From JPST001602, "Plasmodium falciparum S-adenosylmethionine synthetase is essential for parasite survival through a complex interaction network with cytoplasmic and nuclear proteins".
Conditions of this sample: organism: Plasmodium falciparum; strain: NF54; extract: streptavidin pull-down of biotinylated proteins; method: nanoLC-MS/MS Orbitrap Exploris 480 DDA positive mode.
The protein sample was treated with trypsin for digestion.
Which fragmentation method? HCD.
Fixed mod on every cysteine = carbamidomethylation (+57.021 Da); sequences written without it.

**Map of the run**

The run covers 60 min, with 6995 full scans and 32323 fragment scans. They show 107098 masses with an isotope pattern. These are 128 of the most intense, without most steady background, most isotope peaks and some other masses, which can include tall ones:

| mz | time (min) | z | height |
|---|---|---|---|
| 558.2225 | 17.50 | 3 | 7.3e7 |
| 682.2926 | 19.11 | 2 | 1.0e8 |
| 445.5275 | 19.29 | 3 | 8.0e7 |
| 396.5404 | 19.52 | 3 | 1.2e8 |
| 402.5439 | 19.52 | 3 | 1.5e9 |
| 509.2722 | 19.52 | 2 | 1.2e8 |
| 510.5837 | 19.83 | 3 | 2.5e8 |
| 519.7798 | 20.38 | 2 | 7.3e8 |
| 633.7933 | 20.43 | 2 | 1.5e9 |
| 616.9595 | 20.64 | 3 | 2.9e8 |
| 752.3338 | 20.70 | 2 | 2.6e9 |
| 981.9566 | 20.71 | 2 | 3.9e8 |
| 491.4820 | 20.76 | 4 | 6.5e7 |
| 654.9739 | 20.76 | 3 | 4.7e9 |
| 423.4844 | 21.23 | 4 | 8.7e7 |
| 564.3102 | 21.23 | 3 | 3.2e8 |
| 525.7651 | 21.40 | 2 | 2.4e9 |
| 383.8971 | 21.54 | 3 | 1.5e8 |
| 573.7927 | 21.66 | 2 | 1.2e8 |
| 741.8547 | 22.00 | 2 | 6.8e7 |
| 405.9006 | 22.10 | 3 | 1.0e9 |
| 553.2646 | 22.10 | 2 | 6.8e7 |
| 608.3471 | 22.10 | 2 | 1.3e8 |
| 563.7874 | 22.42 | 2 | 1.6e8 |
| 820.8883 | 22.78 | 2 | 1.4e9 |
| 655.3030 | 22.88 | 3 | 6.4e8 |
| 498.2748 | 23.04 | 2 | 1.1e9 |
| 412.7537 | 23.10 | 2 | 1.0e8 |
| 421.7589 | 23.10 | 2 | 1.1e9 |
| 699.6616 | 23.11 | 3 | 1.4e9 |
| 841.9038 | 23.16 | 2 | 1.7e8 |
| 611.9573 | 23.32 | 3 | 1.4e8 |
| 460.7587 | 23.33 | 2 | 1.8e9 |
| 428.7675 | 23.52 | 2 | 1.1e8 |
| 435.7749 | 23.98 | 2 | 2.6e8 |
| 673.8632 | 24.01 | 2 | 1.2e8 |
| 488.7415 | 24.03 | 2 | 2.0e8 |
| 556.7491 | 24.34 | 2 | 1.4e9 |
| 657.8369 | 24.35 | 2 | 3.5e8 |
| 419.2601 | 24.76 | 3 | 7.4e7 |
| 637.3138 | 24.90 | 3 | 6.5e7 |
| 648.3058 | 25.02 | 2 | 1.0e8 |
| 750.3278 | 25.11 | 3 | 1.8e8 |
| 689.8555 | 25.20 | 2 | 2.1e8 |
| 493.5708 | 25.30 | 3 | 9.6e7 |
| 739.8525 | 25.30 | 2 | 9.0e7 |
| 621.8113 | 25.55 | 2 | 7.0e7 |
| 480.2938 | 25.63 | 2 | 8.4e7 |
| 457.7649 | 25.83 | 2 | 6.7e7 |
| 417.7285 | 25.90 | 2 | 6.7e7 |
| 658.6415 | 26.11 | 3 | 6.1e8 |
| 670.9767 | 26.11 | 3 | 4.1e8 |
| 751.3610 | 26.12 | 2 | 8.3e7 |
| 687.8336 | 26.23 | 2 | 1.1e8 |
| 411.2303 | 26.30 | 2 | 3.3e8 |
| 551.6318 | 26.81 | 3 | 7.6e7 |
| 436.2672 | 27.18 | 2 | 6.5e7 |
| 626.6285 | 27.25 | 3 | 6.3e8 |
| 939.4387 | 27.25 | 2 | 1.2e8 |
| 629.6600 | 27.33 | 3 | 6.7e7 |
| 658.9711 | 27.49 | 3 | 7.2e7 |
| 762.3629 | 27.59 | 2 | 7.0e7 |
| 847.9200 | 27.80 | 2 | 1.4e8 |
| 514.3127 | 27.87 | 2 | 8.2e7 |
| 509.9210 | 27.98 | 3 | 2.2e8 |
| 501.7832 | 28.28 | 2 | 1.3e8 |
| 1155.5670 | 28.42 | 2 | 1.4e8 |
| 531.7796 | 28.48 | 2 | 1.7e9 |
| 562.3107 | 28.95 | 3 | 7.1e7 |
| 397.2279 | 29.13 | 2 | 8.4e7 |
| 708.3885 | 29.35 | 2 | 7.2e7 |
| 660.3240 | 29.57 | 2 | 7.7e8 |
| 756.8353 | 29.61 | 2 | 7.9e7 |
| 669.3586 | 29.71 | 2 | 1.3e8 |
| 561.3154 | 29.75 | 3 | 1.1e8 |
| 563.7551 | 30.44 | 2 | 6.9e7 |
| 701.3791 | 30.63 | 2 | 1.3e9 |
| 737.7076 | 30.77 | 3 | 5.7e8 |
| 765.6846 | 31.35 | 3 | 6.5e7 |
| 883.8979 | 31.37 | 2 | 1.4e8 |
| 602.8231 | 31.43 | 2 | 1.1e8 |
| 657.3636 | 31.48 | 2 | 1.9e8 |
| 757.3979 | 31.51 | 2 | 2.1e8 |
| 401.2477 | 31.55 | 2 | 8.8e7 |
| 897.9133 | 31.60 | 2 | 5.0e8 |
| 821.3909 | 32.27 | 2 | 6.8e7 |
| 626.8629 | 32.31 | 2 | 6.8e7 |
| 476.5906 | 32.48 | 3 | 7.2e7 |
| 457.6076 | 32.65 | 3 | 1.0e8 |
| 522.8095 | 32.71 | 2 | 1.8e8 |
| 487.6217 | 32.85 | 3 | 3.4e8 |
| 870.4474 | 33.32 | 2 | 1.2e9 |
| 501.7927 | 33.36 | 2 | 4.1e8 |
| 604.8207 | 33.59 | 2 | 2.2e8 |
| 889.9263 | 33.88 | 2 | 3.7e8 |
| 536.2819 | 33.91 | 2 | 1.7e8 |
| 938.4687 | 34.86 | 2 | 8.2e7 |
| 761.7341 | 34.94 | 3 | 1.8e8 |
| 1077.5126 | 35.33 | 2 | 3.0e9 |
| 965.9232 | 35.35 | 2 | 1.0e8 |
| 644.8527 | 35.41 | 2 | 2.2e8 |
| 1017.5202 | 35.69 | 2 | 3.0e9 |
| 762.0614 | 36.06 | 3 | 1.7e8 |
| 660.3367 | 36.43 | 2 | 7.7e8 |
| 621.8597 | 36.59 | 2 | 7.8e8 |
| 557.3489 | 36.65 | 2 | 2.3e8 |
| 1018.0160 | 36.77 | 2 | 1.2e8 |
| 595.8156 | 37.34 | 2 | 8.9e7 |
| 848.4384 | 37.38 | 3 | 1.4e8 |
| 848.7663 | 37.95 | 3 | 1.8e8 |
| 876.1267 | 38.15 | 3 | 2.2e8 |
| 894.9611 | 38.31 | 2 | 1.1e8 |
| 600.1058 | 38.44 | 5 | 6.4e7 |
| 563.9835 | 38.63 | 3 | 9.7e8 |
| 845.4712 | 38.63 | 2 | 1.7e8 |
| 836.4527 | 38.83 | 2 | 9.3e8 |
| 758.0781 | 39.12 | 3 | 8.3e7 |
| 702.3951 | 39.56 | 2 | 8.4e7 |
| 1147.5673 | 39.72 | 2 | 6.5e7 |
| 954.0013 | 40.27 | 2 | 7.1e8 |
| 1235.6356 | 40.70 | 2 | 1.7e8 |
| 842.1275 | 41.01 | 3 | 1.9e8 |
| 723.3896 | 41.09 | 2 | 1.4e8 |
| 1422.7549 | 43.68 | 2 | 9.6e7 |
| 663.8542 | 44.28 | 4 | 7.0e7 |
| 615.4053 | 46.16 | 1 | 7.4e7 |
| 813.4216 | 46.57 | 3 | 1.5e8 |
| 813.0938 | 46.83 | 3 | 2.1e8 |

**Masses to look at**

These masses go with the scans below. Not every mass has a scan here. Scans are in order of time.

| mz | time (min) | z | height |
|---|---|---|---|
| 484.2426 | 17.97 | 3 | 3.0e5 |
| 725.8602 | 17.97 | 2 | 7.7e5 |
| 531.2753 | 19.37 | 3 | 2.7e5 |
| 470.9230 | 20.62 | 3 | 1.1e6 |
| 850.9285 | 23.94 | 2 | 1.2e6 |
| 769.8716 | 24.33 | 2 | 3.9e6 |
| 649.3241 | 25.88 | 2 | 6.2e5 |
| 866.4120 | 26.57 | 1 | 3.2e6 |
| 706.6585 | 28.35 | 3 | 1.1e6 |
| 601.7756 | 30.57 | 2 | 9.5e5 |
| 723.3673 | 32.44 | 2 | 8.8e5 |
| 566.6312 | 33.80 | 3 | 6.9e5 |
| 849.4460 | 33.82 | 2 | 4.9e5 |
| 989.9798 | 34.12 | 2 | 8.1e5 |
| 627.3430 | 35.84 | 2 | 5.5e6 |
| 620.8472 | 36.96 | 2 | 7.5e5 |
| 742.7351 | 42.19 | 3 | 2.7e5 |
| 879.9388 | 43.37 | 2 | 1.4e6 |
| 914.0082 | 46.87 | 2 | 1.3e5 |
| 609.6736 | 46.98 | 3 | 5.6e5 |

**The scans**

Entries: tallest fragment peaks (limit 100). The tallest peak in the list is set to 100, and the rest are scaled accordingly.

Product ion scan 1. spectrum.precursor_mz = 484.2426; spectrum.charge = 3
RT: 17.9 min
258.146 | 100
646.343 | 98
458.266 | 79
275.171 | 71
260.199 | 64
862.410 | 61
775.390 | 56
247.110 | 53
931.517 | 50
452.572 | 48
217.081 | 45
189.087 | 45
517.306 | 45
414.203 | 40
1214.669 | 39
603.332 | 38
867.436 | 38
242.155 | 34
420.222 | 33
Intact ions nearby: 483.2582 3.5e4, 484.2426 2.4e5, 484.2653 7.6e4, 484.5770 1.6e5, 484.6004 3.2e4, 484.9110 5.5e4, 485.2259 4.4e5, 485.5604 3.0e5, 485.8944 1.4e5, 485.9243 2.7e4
Candidate sequences:
1) KIESMSEEEIQK (confidence 0.99)
Identified fragments: 275.171 y2; 517.306 y4; 646.343 y5; 775.390 y6; 862.410 y7; 458.266 b4; 258.146 y2-17; 189.087 int. ES-28; 217.081 int. ES

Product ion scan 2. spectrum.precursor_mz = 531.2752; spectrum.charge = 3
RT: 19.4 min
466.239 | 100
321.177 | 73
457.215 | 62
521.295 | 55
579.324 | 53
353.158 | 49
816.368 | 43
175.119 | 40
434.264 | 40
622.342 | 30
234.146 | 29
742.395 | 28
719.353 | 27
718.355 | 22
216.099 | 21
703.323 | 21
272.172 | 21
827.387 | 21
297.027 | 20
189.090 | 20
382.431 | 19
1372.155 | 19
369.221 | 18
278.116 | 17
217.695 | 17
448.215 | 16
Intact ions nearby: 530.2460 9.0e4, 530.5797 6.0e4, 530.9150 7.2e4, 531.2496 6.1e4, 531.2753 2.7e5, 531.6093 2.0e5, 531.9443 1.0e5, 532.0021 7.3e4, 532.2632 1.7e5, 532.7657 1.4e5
Candidate sequences:
1) NTHIIYNNTSISSK (confidence 0.99)
Identified fragments: 234.146 y2; 321.177 y3; 434.264 y4; 521.295 y5; 622.342 y6; 216.099 b2; 353.158 b3; 466.239 b4; 579.324 b5; 742.395 b6; 719.353 y7-17; 189.090 int. TS; 278.116 int. YN

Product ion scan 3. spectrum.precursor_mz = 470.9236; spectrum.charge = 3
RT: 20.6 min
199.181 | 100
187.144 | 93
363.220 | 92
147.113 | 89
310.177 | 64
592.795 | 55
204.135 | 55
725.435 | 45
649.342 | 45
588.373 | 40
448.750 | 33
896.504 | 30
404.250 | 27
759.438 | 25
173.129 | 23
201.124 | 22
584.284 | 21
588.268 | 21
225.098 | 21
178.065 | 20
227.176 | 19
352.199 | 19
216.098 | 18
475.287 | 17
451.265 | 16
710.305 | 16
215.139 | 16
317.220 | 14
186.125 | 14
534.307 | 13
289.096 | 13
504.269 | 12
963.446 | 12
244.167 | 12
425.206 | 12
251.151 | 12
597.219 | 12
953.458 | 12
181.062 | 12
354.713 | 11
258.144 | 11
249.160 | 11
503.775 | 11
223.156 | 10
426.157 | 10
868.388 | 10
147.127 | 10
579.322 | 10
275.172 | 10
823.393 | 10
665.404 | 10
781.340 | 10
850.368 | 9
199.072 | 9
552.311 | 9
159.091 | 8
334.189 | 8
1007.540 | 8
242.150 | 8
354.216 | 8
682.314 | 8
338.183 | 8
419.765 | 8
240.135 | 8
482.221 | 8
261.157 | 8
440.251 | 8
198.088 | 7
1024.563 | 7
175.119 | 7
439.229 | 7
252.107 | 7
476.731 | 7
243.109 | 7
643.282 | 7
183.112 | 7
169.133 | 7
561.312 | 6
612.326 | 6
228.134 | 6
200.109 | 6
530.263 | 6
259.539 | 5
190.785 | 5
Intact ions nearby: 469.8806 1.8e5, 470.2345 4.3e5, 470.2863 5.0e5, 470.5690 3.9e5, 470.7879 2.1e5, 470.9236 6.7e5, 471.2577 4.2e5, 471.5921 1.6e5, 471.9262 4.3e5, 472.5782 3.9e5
Candidate sequences:
1) IICQHGNIASLGK (confidence 0.99)
Identified fragments: 147.113 y1; 204.135 y2; 317.220 y3; 404.250 y4; 475.287 y5; 588.373 y6; 759.438 y8; 896.504 y9; 448.750 y9^2+; 1024.563 y10; 592.795 y11^2+; 649.342 y12^2+; 227.176 b2; 823.393 b7; 186.125 y2-18; 1007.540 y10-17; 503.775 y10-18^2+; 504.269 y10-17^2+; 584.284 y11-17^2+; 199.181 a2; 240.135 int. SLG-18; 258.144 int. SLG; 426.157 int. CQH
Another precursor seems to contribute: TLHSLLQK, 2+, precursor 470.29. Ions: 215.139 b2; 275.172 y2; 352.199 b3; 439.229 b4; 665.404 b6; 725.435 y6

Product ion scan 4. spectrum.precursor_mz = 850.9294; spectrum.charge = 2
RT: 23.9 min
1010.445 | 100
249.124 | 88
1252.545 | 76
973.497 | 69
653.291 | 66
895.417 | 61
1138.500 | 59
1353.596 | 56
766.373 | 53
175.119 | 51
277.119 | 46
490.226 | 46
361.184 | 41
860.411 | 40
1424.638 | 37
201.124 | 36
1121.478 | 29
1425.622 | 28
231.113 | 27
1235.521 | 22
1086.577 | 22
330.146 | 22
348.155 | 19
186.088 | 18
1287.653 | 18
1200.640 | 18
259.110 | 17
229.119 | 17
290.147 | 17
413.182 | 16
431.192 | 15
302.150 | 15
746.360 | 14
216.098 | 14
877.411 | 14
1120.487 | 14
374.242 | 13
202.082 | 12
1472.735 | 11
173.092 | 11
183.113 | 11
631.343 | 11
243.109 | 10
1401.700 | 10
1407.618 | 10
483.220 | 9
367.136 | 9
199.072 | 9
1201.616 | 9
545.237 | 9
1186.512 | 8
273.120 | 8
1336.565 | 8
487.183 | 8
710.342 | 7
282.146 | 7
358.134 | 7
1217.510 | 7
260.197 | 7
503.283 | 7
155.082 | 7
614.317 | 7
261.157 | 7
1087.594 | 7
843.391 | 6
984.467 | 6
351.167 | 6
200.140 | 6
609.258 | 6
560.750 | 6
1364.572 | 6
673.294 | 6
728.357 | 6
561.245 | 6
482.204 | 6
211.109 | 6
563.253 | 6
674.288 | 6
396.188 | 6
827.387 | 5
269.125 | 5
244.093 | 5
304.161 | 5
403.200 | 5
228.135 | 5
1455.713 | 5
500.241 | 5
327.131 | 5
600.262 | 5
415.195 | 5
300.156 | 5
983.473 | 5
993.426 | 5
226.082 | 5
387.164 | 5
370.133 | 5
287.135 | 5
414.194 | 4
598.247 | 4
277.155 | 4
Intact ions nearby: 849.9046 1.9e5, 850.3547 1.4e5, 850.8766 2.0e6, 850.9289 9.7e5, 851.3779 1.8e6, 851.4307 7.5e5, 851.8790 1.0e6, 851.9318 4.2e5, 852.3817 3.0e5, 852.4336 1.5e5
Candidate sequences:
1) EVANSNILNDQENIK (confidence 0.99)
Identified fragments: 260.197 y2; 374.242 y3; 503.283 y4; 631.343 y5; 746.360 y6; 860.411 y7; 973.497 y8; 1086.577 y9; 1287.653 y11; 1401.700 y12; 1472.735 y13; 229.119 b2; 300.156 b3; 414.194 b4; 728.357 b7; 614.317 y5-17; 843.391 y7-17; 1455.713 y13-17; 211.109 b2-18; 282.146 b3-18; 396.188 b4-18; 483.220 b5-18; 598.247 b6-17; 710.342 b7-18; 1424.638 b13-17; 201.124 a2; 273.120 int. ANS; 358.134 int. NDQ; 387.164 int. ANSN; 487.183 int. NDQE

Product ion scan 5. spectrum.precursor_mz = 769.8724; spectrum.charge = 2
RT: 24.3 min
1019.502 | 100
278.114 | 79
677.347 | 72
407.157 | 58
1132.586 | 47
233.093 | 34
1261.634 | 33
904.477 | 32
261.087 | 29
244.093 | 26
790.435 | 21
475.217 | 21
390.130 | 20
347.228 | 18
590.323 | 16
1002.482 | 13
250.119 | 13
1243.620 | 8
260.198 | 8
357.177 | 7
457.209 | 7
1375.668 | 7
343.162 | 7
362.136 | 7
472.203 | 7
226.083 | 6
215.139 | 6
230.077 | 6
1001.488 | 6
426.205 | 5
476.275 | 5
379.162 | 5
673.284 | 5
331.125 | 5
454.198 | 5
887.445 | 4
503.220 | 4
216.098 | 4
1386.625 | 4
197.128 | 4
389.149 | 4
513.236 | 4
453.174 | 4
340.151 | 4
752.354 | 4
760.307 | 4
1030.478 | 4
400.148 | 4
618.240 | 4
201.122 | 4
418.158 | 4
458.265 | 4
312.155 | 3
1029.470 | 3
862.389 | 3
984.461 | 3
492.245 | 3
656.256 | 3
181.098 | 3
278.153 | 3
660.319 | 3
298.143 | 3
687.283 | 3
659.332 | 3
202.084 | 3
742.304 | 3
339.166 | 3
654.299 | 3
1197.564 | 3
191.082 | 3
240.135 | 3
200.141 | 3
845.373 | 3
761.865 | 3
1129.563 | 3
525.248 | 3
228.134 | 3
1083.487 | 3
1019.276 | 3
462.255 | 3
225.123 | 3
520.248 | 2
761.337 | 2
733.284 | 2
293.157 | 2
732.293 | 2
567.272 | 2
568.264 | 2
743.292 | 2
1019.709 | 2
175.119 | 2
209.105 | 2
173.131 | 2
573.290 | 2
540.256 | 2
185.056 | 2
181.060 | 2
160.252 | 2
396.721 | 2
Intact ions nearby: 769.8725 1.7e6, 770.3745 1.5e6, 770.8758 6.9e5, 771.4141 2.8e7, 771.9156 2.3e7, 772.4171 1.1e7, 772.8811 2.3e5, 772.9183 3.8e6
Candidate sequences:
1) YNEIDNISNESIK (confidence 0.99)
Identified fragments: 260.198 y2; 347.228 y3; 476.275 y4; 590.323 y5; 677.347 y6; 790.435 y7; 904.477 y8; 1019.502 y9; 1132.586 y10; 1261.634 y11; 1375.668 y12; 278.114 b2; 407.157 b3; 520.248 b4; 862.389 b7; 458.265 y4-18; 573.290 y5-17; 659.332 y6-18; 660.319 y6-17; 887.445 y8-17; 1001.488 y9-18; 1002.482 y9-17; 1243.620 y11-18; 261.087 b2-17; 389.149 b3-18; 390.130 b3-17; 503.220 b4-17; 618.240 b5-17; 732.293 b6-17; 845.373 b7-17; 250.119 a2; 379.162 a3; 492.245 a4; 173.131 int. IS-28; 200.141 int. NI-28; 201.122 int. IS; 202.084 int. SN; 216.098 int. NE-28; 226.083 int. NE-18; 228.134 int. NI; 230.077 int. DN; 244.093 int. NE; 331.125 int. SNE; 339.166 int. NEI-18; 343.162 int. IDN; 357.177 int. NEI; 418.158 int. SNES; 472.203 int. NEID

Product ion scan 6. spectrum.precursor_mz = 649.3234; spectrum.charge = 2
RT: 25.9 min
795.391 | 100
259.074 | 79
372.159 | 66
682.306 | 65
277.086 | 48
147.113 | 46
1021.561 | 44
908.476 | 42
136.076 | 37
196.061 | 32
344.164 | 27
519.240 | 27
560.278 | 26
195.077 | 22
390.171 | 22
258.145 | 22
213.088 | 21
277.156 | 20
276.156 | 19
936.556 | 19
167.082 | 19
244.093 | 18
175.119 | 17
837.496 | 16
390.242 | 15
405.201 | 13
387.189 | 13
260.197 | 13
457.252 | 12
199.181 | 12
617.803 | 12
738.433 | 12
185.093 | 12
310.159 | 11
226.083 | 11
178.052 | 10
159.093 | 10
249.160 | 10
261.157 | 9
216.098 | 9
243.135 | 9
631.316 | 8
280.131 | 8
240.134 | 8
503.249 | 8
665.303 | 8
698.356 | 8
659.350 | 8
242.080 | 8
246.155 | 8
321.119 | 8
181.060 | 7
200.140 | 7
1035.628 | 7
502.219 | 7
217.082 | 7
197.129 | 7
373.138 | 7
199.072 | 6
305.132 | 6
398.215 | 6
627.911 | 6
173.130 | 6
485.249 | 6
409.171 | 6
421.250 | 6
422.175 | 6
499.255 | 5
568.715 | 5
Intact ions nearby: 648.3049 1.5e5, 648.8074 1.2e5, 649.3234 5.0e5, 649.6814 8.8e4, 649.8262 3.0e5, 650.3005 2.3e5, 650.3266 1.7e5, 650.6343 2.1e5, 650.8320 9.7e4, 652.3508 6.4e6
Candidate sequences:
1) EM[Oxidation]LILYNEEK (confidence 0.99)
Identified fragments: 147.113 y1; 276.156 y2; 405.201 y3; 519.240 y4; 682.306 y5; 795.391 y6; 908.476 y7; 1021.561 y8; 277.086 b2; 390.171 b3; 258.145 y2-18; 387.189 y3-18; 502.219 y4-17; 213.088 b2-64; 259.074 b2-18; 372.159 b3-18; 485.249 b4-18; 216.098 int. NE-28; 226.083 int. NE-18; 244.093 int. NE; 249.160 int. LY-28; 277.156 int. LY; 373.138 int. NEE; 390.242 int. ILY; 136.076 Imm-Y

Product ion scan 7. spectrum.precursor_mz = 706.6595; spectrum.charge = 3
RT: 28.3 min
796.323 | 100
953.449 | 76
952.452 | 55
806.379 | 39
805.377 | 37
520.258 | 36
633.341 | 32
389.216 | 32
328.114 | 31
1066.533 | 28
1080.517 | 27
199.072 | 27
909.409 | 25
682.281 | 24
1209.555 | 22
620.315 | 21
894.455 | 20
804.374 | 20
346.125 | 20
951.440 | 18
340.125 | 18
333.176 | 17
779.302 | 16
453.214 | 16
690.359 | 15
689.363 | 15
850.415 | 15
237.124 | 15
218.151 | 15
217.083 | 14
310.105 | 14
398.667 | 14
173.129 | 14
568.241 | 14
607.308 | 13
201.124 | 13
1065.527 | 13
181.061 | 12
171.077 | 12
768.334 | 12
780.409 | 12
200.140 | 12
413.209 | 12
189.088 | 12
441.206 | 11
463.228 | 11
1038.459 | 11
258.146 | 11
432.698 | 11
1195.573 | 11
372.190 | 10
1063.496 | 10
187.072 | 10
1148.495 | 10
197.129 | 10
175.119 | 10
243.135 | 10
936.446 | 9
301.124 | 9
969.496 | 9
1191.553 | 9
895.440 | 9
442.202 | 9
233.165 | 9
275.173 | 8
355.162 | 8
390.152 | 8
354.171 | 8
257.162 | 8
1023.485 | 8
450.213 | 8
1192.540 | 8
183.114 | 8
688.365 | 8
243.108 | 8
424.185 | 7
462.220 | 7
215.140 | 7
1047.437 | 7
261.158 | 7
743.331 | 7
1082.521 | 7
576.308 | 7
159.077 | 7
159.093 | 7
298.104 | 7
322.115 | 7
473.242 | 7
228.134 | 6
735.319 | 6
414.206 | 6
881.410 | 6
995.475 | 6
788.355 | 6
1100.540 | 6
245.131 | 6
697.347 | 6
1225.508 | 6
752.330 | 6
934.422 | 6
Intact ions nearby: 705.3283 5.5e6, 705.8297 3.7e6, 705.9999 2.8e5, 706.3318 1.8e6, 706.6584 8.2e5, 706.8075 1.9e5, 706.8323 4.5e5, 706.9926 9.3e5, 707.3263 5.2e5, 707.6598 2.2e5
Candidate sequences:
1) DSHIDNNIEGENFLMNQK (confidence 0.99)
Identified fragments: 275.173 y2; 389.216 y3; 520.258 y4; 633.341 y5; 780.409 y6; 894.455 y7; 1023.485 y8; 1080.517 y9; 1209.555 y10; 340.125 b3; 453.214 b4; 568.241 b5; 682.281 b6; 796.323 b7; 398.667 b7^2+; 909.409 b8; 1038.459 b9; 257.162 y2-18; 258.146 y2-17; 372.190 y3-17; 1063.496 y9-17; 1191.553 y10-18; 1192.540 y10-17; 881.410 y15-17^2+; 322.115 b3-18; 779.302 b7-17; 390.152 b7-17^2+; 768.334 a7

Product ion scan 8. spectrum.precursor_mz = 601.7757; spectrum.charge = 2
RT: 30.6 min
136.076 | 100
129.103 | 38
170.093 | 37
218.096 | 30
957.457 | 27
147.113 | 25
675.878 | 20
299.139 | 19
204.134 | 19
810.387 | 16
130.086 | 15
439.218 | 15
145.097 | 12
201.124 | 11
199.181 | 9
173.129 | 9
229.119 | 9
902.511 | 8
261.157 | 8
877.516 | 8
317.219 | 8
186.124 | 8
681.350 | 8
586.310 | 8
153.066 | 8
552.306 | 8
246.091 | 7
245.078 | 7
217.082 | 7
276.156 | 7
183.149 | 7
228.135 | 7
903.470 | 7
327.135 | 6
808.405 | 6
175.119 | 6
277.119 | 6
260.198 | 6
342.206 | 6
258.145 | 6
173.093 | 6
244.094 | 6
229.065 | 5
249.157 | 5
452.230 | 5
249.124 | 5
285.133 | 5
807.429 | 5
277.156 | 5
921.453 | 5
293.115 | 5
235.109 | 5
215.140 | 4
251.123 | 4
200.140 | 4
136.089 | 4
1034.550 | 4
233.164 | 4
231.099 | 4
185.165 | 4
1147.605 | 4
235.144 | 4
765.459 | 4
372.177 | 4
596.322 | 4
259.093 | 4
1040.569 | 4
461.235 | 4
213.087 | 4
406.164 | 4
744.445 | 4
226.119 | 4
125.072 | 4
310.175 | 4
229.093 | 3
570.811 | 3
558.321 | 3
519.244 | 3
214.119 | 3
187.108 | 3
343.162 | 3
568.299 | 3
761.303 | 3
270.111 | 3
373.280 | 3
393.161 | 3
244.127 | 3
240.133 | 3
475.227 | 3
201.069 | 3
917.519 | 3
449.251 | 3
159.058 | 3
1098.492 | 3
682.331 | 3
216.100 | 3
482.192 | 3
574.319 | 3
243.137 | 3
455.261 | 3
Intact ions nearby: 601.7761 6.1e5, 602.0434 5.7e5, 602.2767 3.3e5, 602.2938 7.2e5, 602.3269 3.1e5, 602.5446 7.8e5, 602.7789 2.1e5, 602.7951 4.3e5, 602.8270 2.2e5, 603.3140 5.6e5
Candidate sequences:
1) NMFEELYEK (confidence 0.99)
Identified fragments: 147.113 y1; 276.156 y2; 439.218 y3; 552.306 y4; 681.350 y5; 810.387 y6; 957.457 y7; 246.091 b2; 393.161 b3; 129.103 y1-18; 130.086 y1-17; 258.145 y2-18; 229.065 b2-17; 218.096 a2; 372.177 int. EEL; 406.164 int. FEE; 519.244 int. FEEL; 136.076 Imm-Y

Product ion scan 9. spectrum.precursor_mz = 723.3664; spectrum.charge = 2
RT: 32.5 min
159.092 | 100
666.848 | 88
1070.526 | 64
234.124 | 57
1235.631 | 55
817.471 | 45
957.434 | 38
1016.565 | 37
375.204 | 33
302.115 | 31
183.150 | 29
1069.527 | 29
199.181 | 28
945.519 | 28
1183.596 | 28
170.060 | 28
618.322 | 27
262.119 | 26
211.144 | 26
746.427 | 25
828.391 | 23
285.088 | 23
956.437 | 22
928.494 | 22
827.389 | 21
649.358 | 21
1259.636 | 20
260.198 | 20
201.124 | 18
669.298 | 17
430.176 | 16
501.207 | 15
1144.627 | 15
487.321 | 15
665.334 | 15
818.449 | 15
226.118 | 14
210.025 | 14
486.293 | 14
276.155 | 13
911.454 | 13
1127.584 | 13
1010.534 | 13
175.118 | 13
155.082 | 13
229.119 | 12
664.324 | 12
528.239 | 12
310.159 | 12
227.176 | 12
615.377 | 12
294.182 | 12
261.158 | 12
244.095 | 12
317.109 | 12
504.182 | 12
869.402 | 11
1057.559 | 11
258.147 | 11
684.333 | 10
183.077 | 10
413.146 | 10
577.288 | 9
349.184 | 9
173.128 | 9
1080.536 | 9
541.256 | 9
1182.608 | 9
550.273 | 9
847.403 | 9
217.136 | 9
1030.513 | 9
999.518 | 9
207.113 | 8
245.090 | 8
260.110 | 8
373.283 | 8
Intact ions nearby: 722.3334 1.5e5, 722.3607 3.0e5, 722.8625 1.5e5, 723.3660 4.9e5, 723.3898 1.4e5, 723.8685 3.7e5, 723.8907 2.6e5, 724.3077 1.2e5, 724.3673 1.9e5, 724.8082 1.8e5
Candidate sequences:
1) WDQAQAMQNLLK (confidence 0.99)
Identified fragments: 260.198 y2; 373.283 y3; 487.321 y4; 615.377 y5; 746.427 y6; 817.471 y7; 945.519 y8; 1016.565 y9; 1144.627 y10; 1259.636 y11; 302.115 b2; 430.176 b3; 501.207 b4; 928.494 y8-17; 999.518 y9-17; 1127.584 y10-17; 413.146 b3-17; 159.092 Imm-W
Another precursor seems to contribute: IPPQVFDYPIEK, 2+, precursor 723.39. Ions: 211.144 b2; 276.155 y2; 486.293 y4; 649.358 y5; 911.454 y7; 1235.631 y10

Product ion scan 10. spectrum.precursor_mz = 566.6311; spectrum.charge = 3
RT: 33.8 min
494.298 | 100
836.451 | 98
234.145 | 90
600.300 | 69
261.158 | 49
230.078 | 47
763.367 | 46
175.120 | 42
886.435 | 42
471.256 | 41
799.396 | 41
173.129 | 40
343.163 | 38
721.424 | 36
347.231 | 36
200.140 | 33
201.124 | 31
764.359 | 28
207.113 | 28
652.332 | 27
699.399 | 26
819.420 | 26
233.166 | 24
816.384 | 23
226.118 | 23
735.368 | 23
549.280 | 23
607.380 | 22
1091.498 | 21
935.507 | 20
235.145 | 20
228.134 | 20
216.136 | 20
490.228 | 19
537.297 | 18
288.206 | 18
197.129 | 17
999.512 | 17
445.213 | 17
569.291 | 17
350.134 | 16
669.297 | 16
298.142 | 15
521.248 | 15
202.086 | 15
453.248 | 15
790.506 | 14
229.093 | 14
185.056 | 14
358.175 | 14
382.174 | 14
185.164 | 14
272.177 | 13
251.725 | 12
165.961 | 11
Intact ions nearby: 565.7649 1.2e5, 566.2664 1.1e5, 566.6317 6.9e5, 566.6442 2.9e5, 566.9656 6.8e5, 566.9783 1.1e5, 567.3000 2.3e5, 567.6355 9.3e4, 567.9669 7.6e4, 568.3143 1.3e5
Candidate sequences:
1) DNKIEYVDNIFLSK (confidence 0.99)
Identified fragments: 234.145 y2; 347.231 y3; 494.298 y4; 607.380 y5; 721.424 y6; 836.451 y7; 935.507 y8; 230.078 b2; 358.175 b3; 471.256 b4; 600.300 b5; 763.367 b6; 1091.498 b9; 216.136 y2-18; 819.420 y7-17; 453.248 b4-18; 202.086 a2; 735.368 a6; 173.129 int. LS-28; 200.140 int. NI-28; 201.124 int. LS; 228.134 int. NI; 233.166 int. IF-28; 261.158 int. IF; 343.163 int. DNI; 490.228 int. DNIF

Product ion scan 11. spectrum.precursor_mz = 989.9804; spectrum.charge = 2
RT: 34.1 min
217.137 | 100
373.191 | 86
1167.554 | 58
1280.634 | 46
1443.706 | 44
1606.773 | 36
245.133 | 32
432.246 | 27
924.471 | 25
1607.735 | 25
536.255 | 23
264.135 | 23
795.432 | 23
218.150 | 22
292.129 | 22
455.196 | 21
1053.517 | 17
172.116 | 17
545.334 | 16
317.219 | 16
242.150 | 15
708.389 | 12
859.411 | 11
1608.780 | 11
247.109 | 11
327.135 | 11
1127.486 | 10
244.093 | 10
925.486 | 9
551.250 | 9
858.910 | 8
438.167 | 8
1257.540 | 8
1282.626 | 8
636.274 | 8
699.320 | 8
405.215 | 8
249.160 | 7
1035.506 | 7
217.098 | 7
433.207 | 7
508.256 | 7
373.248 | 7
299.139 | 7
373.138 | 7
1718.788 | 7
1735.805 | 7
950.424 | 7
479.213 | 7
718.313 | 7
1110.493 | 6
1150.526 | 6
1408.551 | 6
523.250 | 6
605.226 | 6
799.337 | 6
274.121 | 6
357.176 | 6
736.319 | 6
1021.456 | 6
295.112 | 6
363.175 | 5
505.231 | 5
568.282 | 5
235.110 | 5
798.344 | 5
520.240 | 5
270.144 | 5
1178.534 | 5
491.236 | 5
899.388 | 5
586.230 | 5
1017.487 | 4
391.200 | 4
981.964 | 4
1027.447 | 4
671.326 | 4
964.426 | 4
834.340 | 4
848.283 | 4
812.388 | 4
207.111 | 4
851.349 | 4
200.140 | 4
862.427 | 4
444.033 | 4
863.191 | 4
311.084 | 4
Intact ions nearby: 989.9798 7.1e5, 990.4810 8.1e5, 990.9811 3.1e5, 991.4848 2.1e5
Candidate sequences:
1) MIQYYINEESYLDVAK (confidence 0.99)
Identified fragments: 218.150 y2; 317.219 y3; 432.246 y4; 545.334 y5; 708.389 y6; 795.432 y7; 924.471 y8; 1053.517 y9; 1167.554 y10; 1280.634 y11; 1443.706 y12; 1606.773 y13; 245.133 b2; 373.191 b3; 536.255 b4; 699.320 b5; 200.140 y2-18; 1035.506 y9-18; 1150.526 y10-17; 858.910 y14-18^2+; 859.411 y14-17^2+; 217.137 a2; 508.256 a4; 671.326 a5; 242.150 int. IQ; 244.093 int. NE; 264.135 int. QY-28; 292.129 int. QY; 299.139 int. YY-28; 327.135 int. YY; 357.176 int. INE; 373.138 int. NEE; 391.200 int. YIN; 405.215 int. IQY; 455.196 int. QYY; 479.213 int. SYLD; 520.240 int. YINE

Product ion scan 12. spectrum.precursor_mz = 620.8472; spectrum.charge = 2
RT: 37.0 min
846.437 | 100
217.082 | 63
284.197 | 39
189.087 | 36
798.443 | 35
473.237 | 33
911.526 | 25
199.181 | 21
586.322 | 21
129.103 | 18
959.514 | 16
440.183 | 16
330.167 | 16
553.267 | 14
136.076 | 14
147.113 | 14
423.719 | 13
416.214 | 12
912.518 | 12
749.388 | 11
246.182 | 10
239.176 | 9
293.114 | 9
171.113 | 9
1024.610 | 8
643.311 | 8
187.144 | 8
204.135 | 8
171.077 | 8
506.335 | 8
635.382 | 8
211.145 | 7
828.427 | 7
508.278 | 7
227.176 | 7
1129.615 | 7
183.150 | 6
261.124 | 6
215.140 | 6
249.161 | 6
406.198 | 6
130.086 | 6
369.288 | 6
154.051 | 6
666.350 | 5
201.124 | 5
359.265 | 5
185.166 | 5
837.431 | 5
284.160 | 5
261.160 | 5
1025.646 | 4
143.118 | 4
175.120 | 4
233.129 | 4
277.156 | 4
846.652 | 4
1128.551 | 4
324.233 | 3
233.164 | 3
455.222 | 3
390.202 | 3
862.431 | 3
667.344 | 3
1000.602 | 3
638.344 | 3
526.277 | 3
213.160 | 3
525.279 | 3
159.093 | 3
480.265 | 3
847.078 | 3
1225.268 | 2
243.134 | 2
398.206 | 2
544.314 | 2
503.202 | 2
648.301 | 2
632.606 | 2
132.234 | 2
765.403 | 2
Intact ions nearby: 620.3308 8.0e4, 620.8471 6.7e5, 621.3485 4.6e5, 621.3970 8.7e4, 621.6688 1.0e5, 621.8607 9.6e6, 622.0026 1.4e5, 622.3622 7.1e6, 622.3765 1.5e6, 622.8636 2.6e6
Candidate sequences:
1) SEIIYEFIVK (confidence 0.99)
Identified fragments: 147.113 y1; 246.182 y2; 359.265 y3; 506.335 y4; 635.382 y5; 798.443 y6; 911.526 y7; 1024.610 y8; 217.082 b2; 330.167 b3; 129.103 y1-18; 130.086 y1-17; 189.087 a2; 390.202 int. EFI; 406.198 int. IYE; 440.183 int. YEF; 553.267 int. IYEF; 136.076 Imm-Y

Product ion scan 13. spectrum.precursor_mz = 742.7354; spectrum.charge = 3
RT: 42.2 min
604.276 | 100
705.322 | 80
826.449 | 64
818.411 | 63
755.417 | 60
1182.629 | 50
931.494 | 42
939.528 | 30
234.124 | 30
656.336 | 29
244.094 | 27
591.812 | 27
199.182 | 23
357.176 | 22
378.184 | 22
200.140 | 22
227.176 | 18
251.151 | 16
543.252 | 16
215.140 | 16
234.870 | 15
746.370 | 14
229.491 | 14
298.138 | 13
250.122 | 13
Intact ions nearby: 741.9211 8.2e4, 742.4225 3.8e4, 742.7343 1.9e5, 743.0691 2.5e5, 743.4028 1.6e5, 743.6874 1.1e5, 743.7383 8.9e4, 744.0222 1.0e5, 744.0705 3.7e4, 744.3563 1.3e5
Candidate sequences:
1) LHEYLVALNELLLTPEACK (confidence 0.99)
Identified fragments: 378.184 y3; 604.276 y5; 705.322 y6; 818.411 y7; 931.494 y8; 251.151 b2; 543.252 b4; 656.336 b5; 755.417 b6; 826.449 b7; 939.528 b8; 1182.629 b10; 591.812 b10^2+; 199.182 int. LL-28; 215.140 int. LT; 227.176 int. LL; 244.094 int. NE; 298.138 int. PEA; 357.176 int. LNE

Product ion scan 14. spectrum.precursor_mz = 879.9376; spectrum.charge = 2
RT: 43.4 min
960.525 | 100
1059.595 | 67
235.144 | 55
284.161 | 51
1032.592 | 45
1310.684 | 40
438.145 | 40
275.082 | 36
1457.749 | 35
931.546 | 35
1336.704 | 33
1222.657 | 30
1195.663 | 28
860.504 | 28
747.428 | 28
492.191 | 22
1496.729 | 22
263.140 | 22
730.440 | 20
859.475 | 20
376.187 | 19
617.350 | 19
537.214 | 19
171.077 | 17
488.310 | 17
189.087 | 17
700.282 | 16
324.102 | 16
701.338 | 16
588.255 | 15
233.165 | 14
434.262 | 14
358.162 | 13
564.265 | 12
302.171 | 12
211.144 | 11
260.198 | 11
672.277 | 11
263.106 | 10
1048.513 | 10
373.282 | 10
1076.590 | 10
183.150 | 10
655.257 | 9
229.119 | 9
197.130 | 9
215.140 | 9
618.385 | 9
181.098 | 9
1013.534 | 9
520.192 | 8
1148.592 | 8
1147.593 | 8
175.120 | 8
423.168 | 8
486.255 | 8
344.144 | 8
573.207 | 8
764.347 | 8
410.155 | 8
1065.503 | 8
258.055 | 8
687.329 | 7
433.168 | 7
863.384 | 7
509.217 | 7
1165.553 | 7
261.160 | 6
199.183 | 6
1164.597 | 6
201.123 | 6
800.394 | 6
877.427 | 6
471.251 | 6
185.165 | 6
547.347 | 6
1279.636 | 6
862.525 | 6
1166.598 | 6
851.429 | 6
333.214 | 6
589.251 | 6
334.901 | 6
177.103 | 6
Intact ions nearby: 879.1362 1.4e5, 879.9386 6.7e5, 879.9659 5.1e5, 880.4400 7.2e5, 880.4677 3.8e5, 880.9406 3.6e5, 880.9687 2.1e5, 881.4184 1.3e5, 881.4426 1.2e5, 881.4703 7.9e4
Candidate sequences:
1) VYCNYVTEIEDLIK (confidence 0.99)
Identified fragments: 260.198 y2; 373.282 y3; 488.310 y4; 617.350 y5; 730.440 y6; 859.475 y7; 960.525 y8; 1059.595 y9; 1222.657 y10; 1336.704 y11; 1496.729 y12; 263.140 b2; 423.168 b3; 537.214 b4; 700.282 b5; 520.192 b4-17; 235.144 a2; 509.217 a4; 358.162 int. IED; 438.145 int. YCN
Another precursor seems to contribute: STLFDYTAIEALTSVK, 2+, precursor 879.97. Ions: 189.087 b2; 302.171 b3; 333.214 y3; 434.262 y4; 547.347 y5; 564.265 b5; 618.385 y6; 747.428 y7; 931.546 y9; 1032.592 y10; 1195.663 y11; 1310.684 y12; 1457.749 y13

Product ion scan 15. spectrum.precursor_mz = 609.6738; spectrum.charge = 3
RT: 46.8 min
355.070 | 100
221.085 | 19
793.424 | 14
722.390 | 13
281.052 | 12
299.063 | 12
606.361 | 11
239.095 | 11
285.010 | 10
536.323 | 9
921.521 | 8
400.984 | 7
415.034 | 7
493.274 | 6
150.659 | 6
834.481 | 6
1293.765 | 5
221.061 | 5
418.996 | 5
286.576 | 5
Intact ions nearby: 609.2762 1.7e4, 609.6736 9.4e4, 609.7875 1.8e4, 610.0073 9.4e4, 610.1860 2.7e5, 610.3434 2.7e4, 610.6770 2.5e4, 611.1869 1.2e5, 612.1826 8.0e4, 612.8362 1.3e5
Candidate sequences:
1) HIIELIDSLAADVVYR (confidence 0.90)
Identified fragments: 536.323 y4; 722.390 y6; 793.424 y7; 493.274 b4; 606.361 b5; 834.481 b7; 921.521 b8

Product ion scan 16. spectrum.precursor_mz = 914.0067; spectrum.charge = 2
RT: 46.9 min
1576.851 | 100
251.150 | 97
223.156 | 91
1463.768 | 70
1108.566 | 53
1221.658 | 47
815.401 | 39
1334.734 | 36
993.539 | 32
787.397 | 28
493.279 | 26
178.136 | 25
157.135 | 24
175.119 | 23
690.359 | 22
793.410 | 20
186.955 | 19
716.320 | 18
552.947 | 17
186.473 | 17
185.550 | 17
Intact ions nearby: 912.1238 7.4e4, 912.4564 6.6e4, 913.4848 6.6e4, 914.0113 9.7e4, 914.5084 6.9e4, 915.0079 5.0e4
Candidate sequences:
1) HIIELIDSLAADVVYR (confidence 0.99)
Identified fragments: 175.119 y1; 793.410 y7; 993.539 y9; 1108.566 y10; 1221.658 y11; 1334.734 y12; 1463.768 y13; 1576.851 y14; 251.150 b2; 493.279 b4; 223.156 a2

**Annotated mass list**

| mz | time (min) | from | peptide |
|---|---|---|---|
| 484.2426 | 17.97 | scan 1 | KIESMSEEEIQK |
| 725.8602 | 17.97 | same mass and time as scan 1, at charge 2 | KIESMSEEEIQK |
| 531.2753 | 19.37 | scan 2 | NTHIIYNNTSISSK |
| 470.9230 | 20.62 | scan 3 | IICQHGNIASLGK |
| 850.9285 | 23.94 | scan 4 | EVANSNILNDQENIK |
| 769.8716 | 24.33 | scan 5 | YNEIDNISNESIK |
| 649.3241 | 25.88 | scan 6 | EM[Oxidation]LILYNEEK |
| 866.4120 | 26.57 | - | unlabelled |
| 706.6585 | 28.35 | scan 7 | DSHIDNNIEGENFLMNQK |
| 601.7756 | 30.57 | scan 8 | NMFEELYEK |
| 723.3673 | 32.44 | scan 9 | WDQAQAMQNLLK |
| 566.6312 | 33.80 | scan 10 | DNKIEYVDNIFLSK |
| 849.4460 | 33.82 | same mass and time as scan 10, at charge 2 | DNKIEYVDNIFLSK |
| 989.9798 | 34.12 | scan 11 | MIQYYINEESYLDVAK |
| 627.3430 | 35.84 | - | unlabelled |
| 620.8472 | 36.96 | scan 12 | SEIIYEFIVK |
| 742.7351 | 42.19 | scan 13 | LHEYLVALNELLLTPEACK |
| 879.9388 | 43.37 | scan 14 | VYCNYVTEIEDLIK |
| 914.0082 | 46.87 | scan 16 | HIIELIDSLAADVVYR |
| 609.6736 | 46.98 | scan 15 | HIIELIDSLAADVVYR |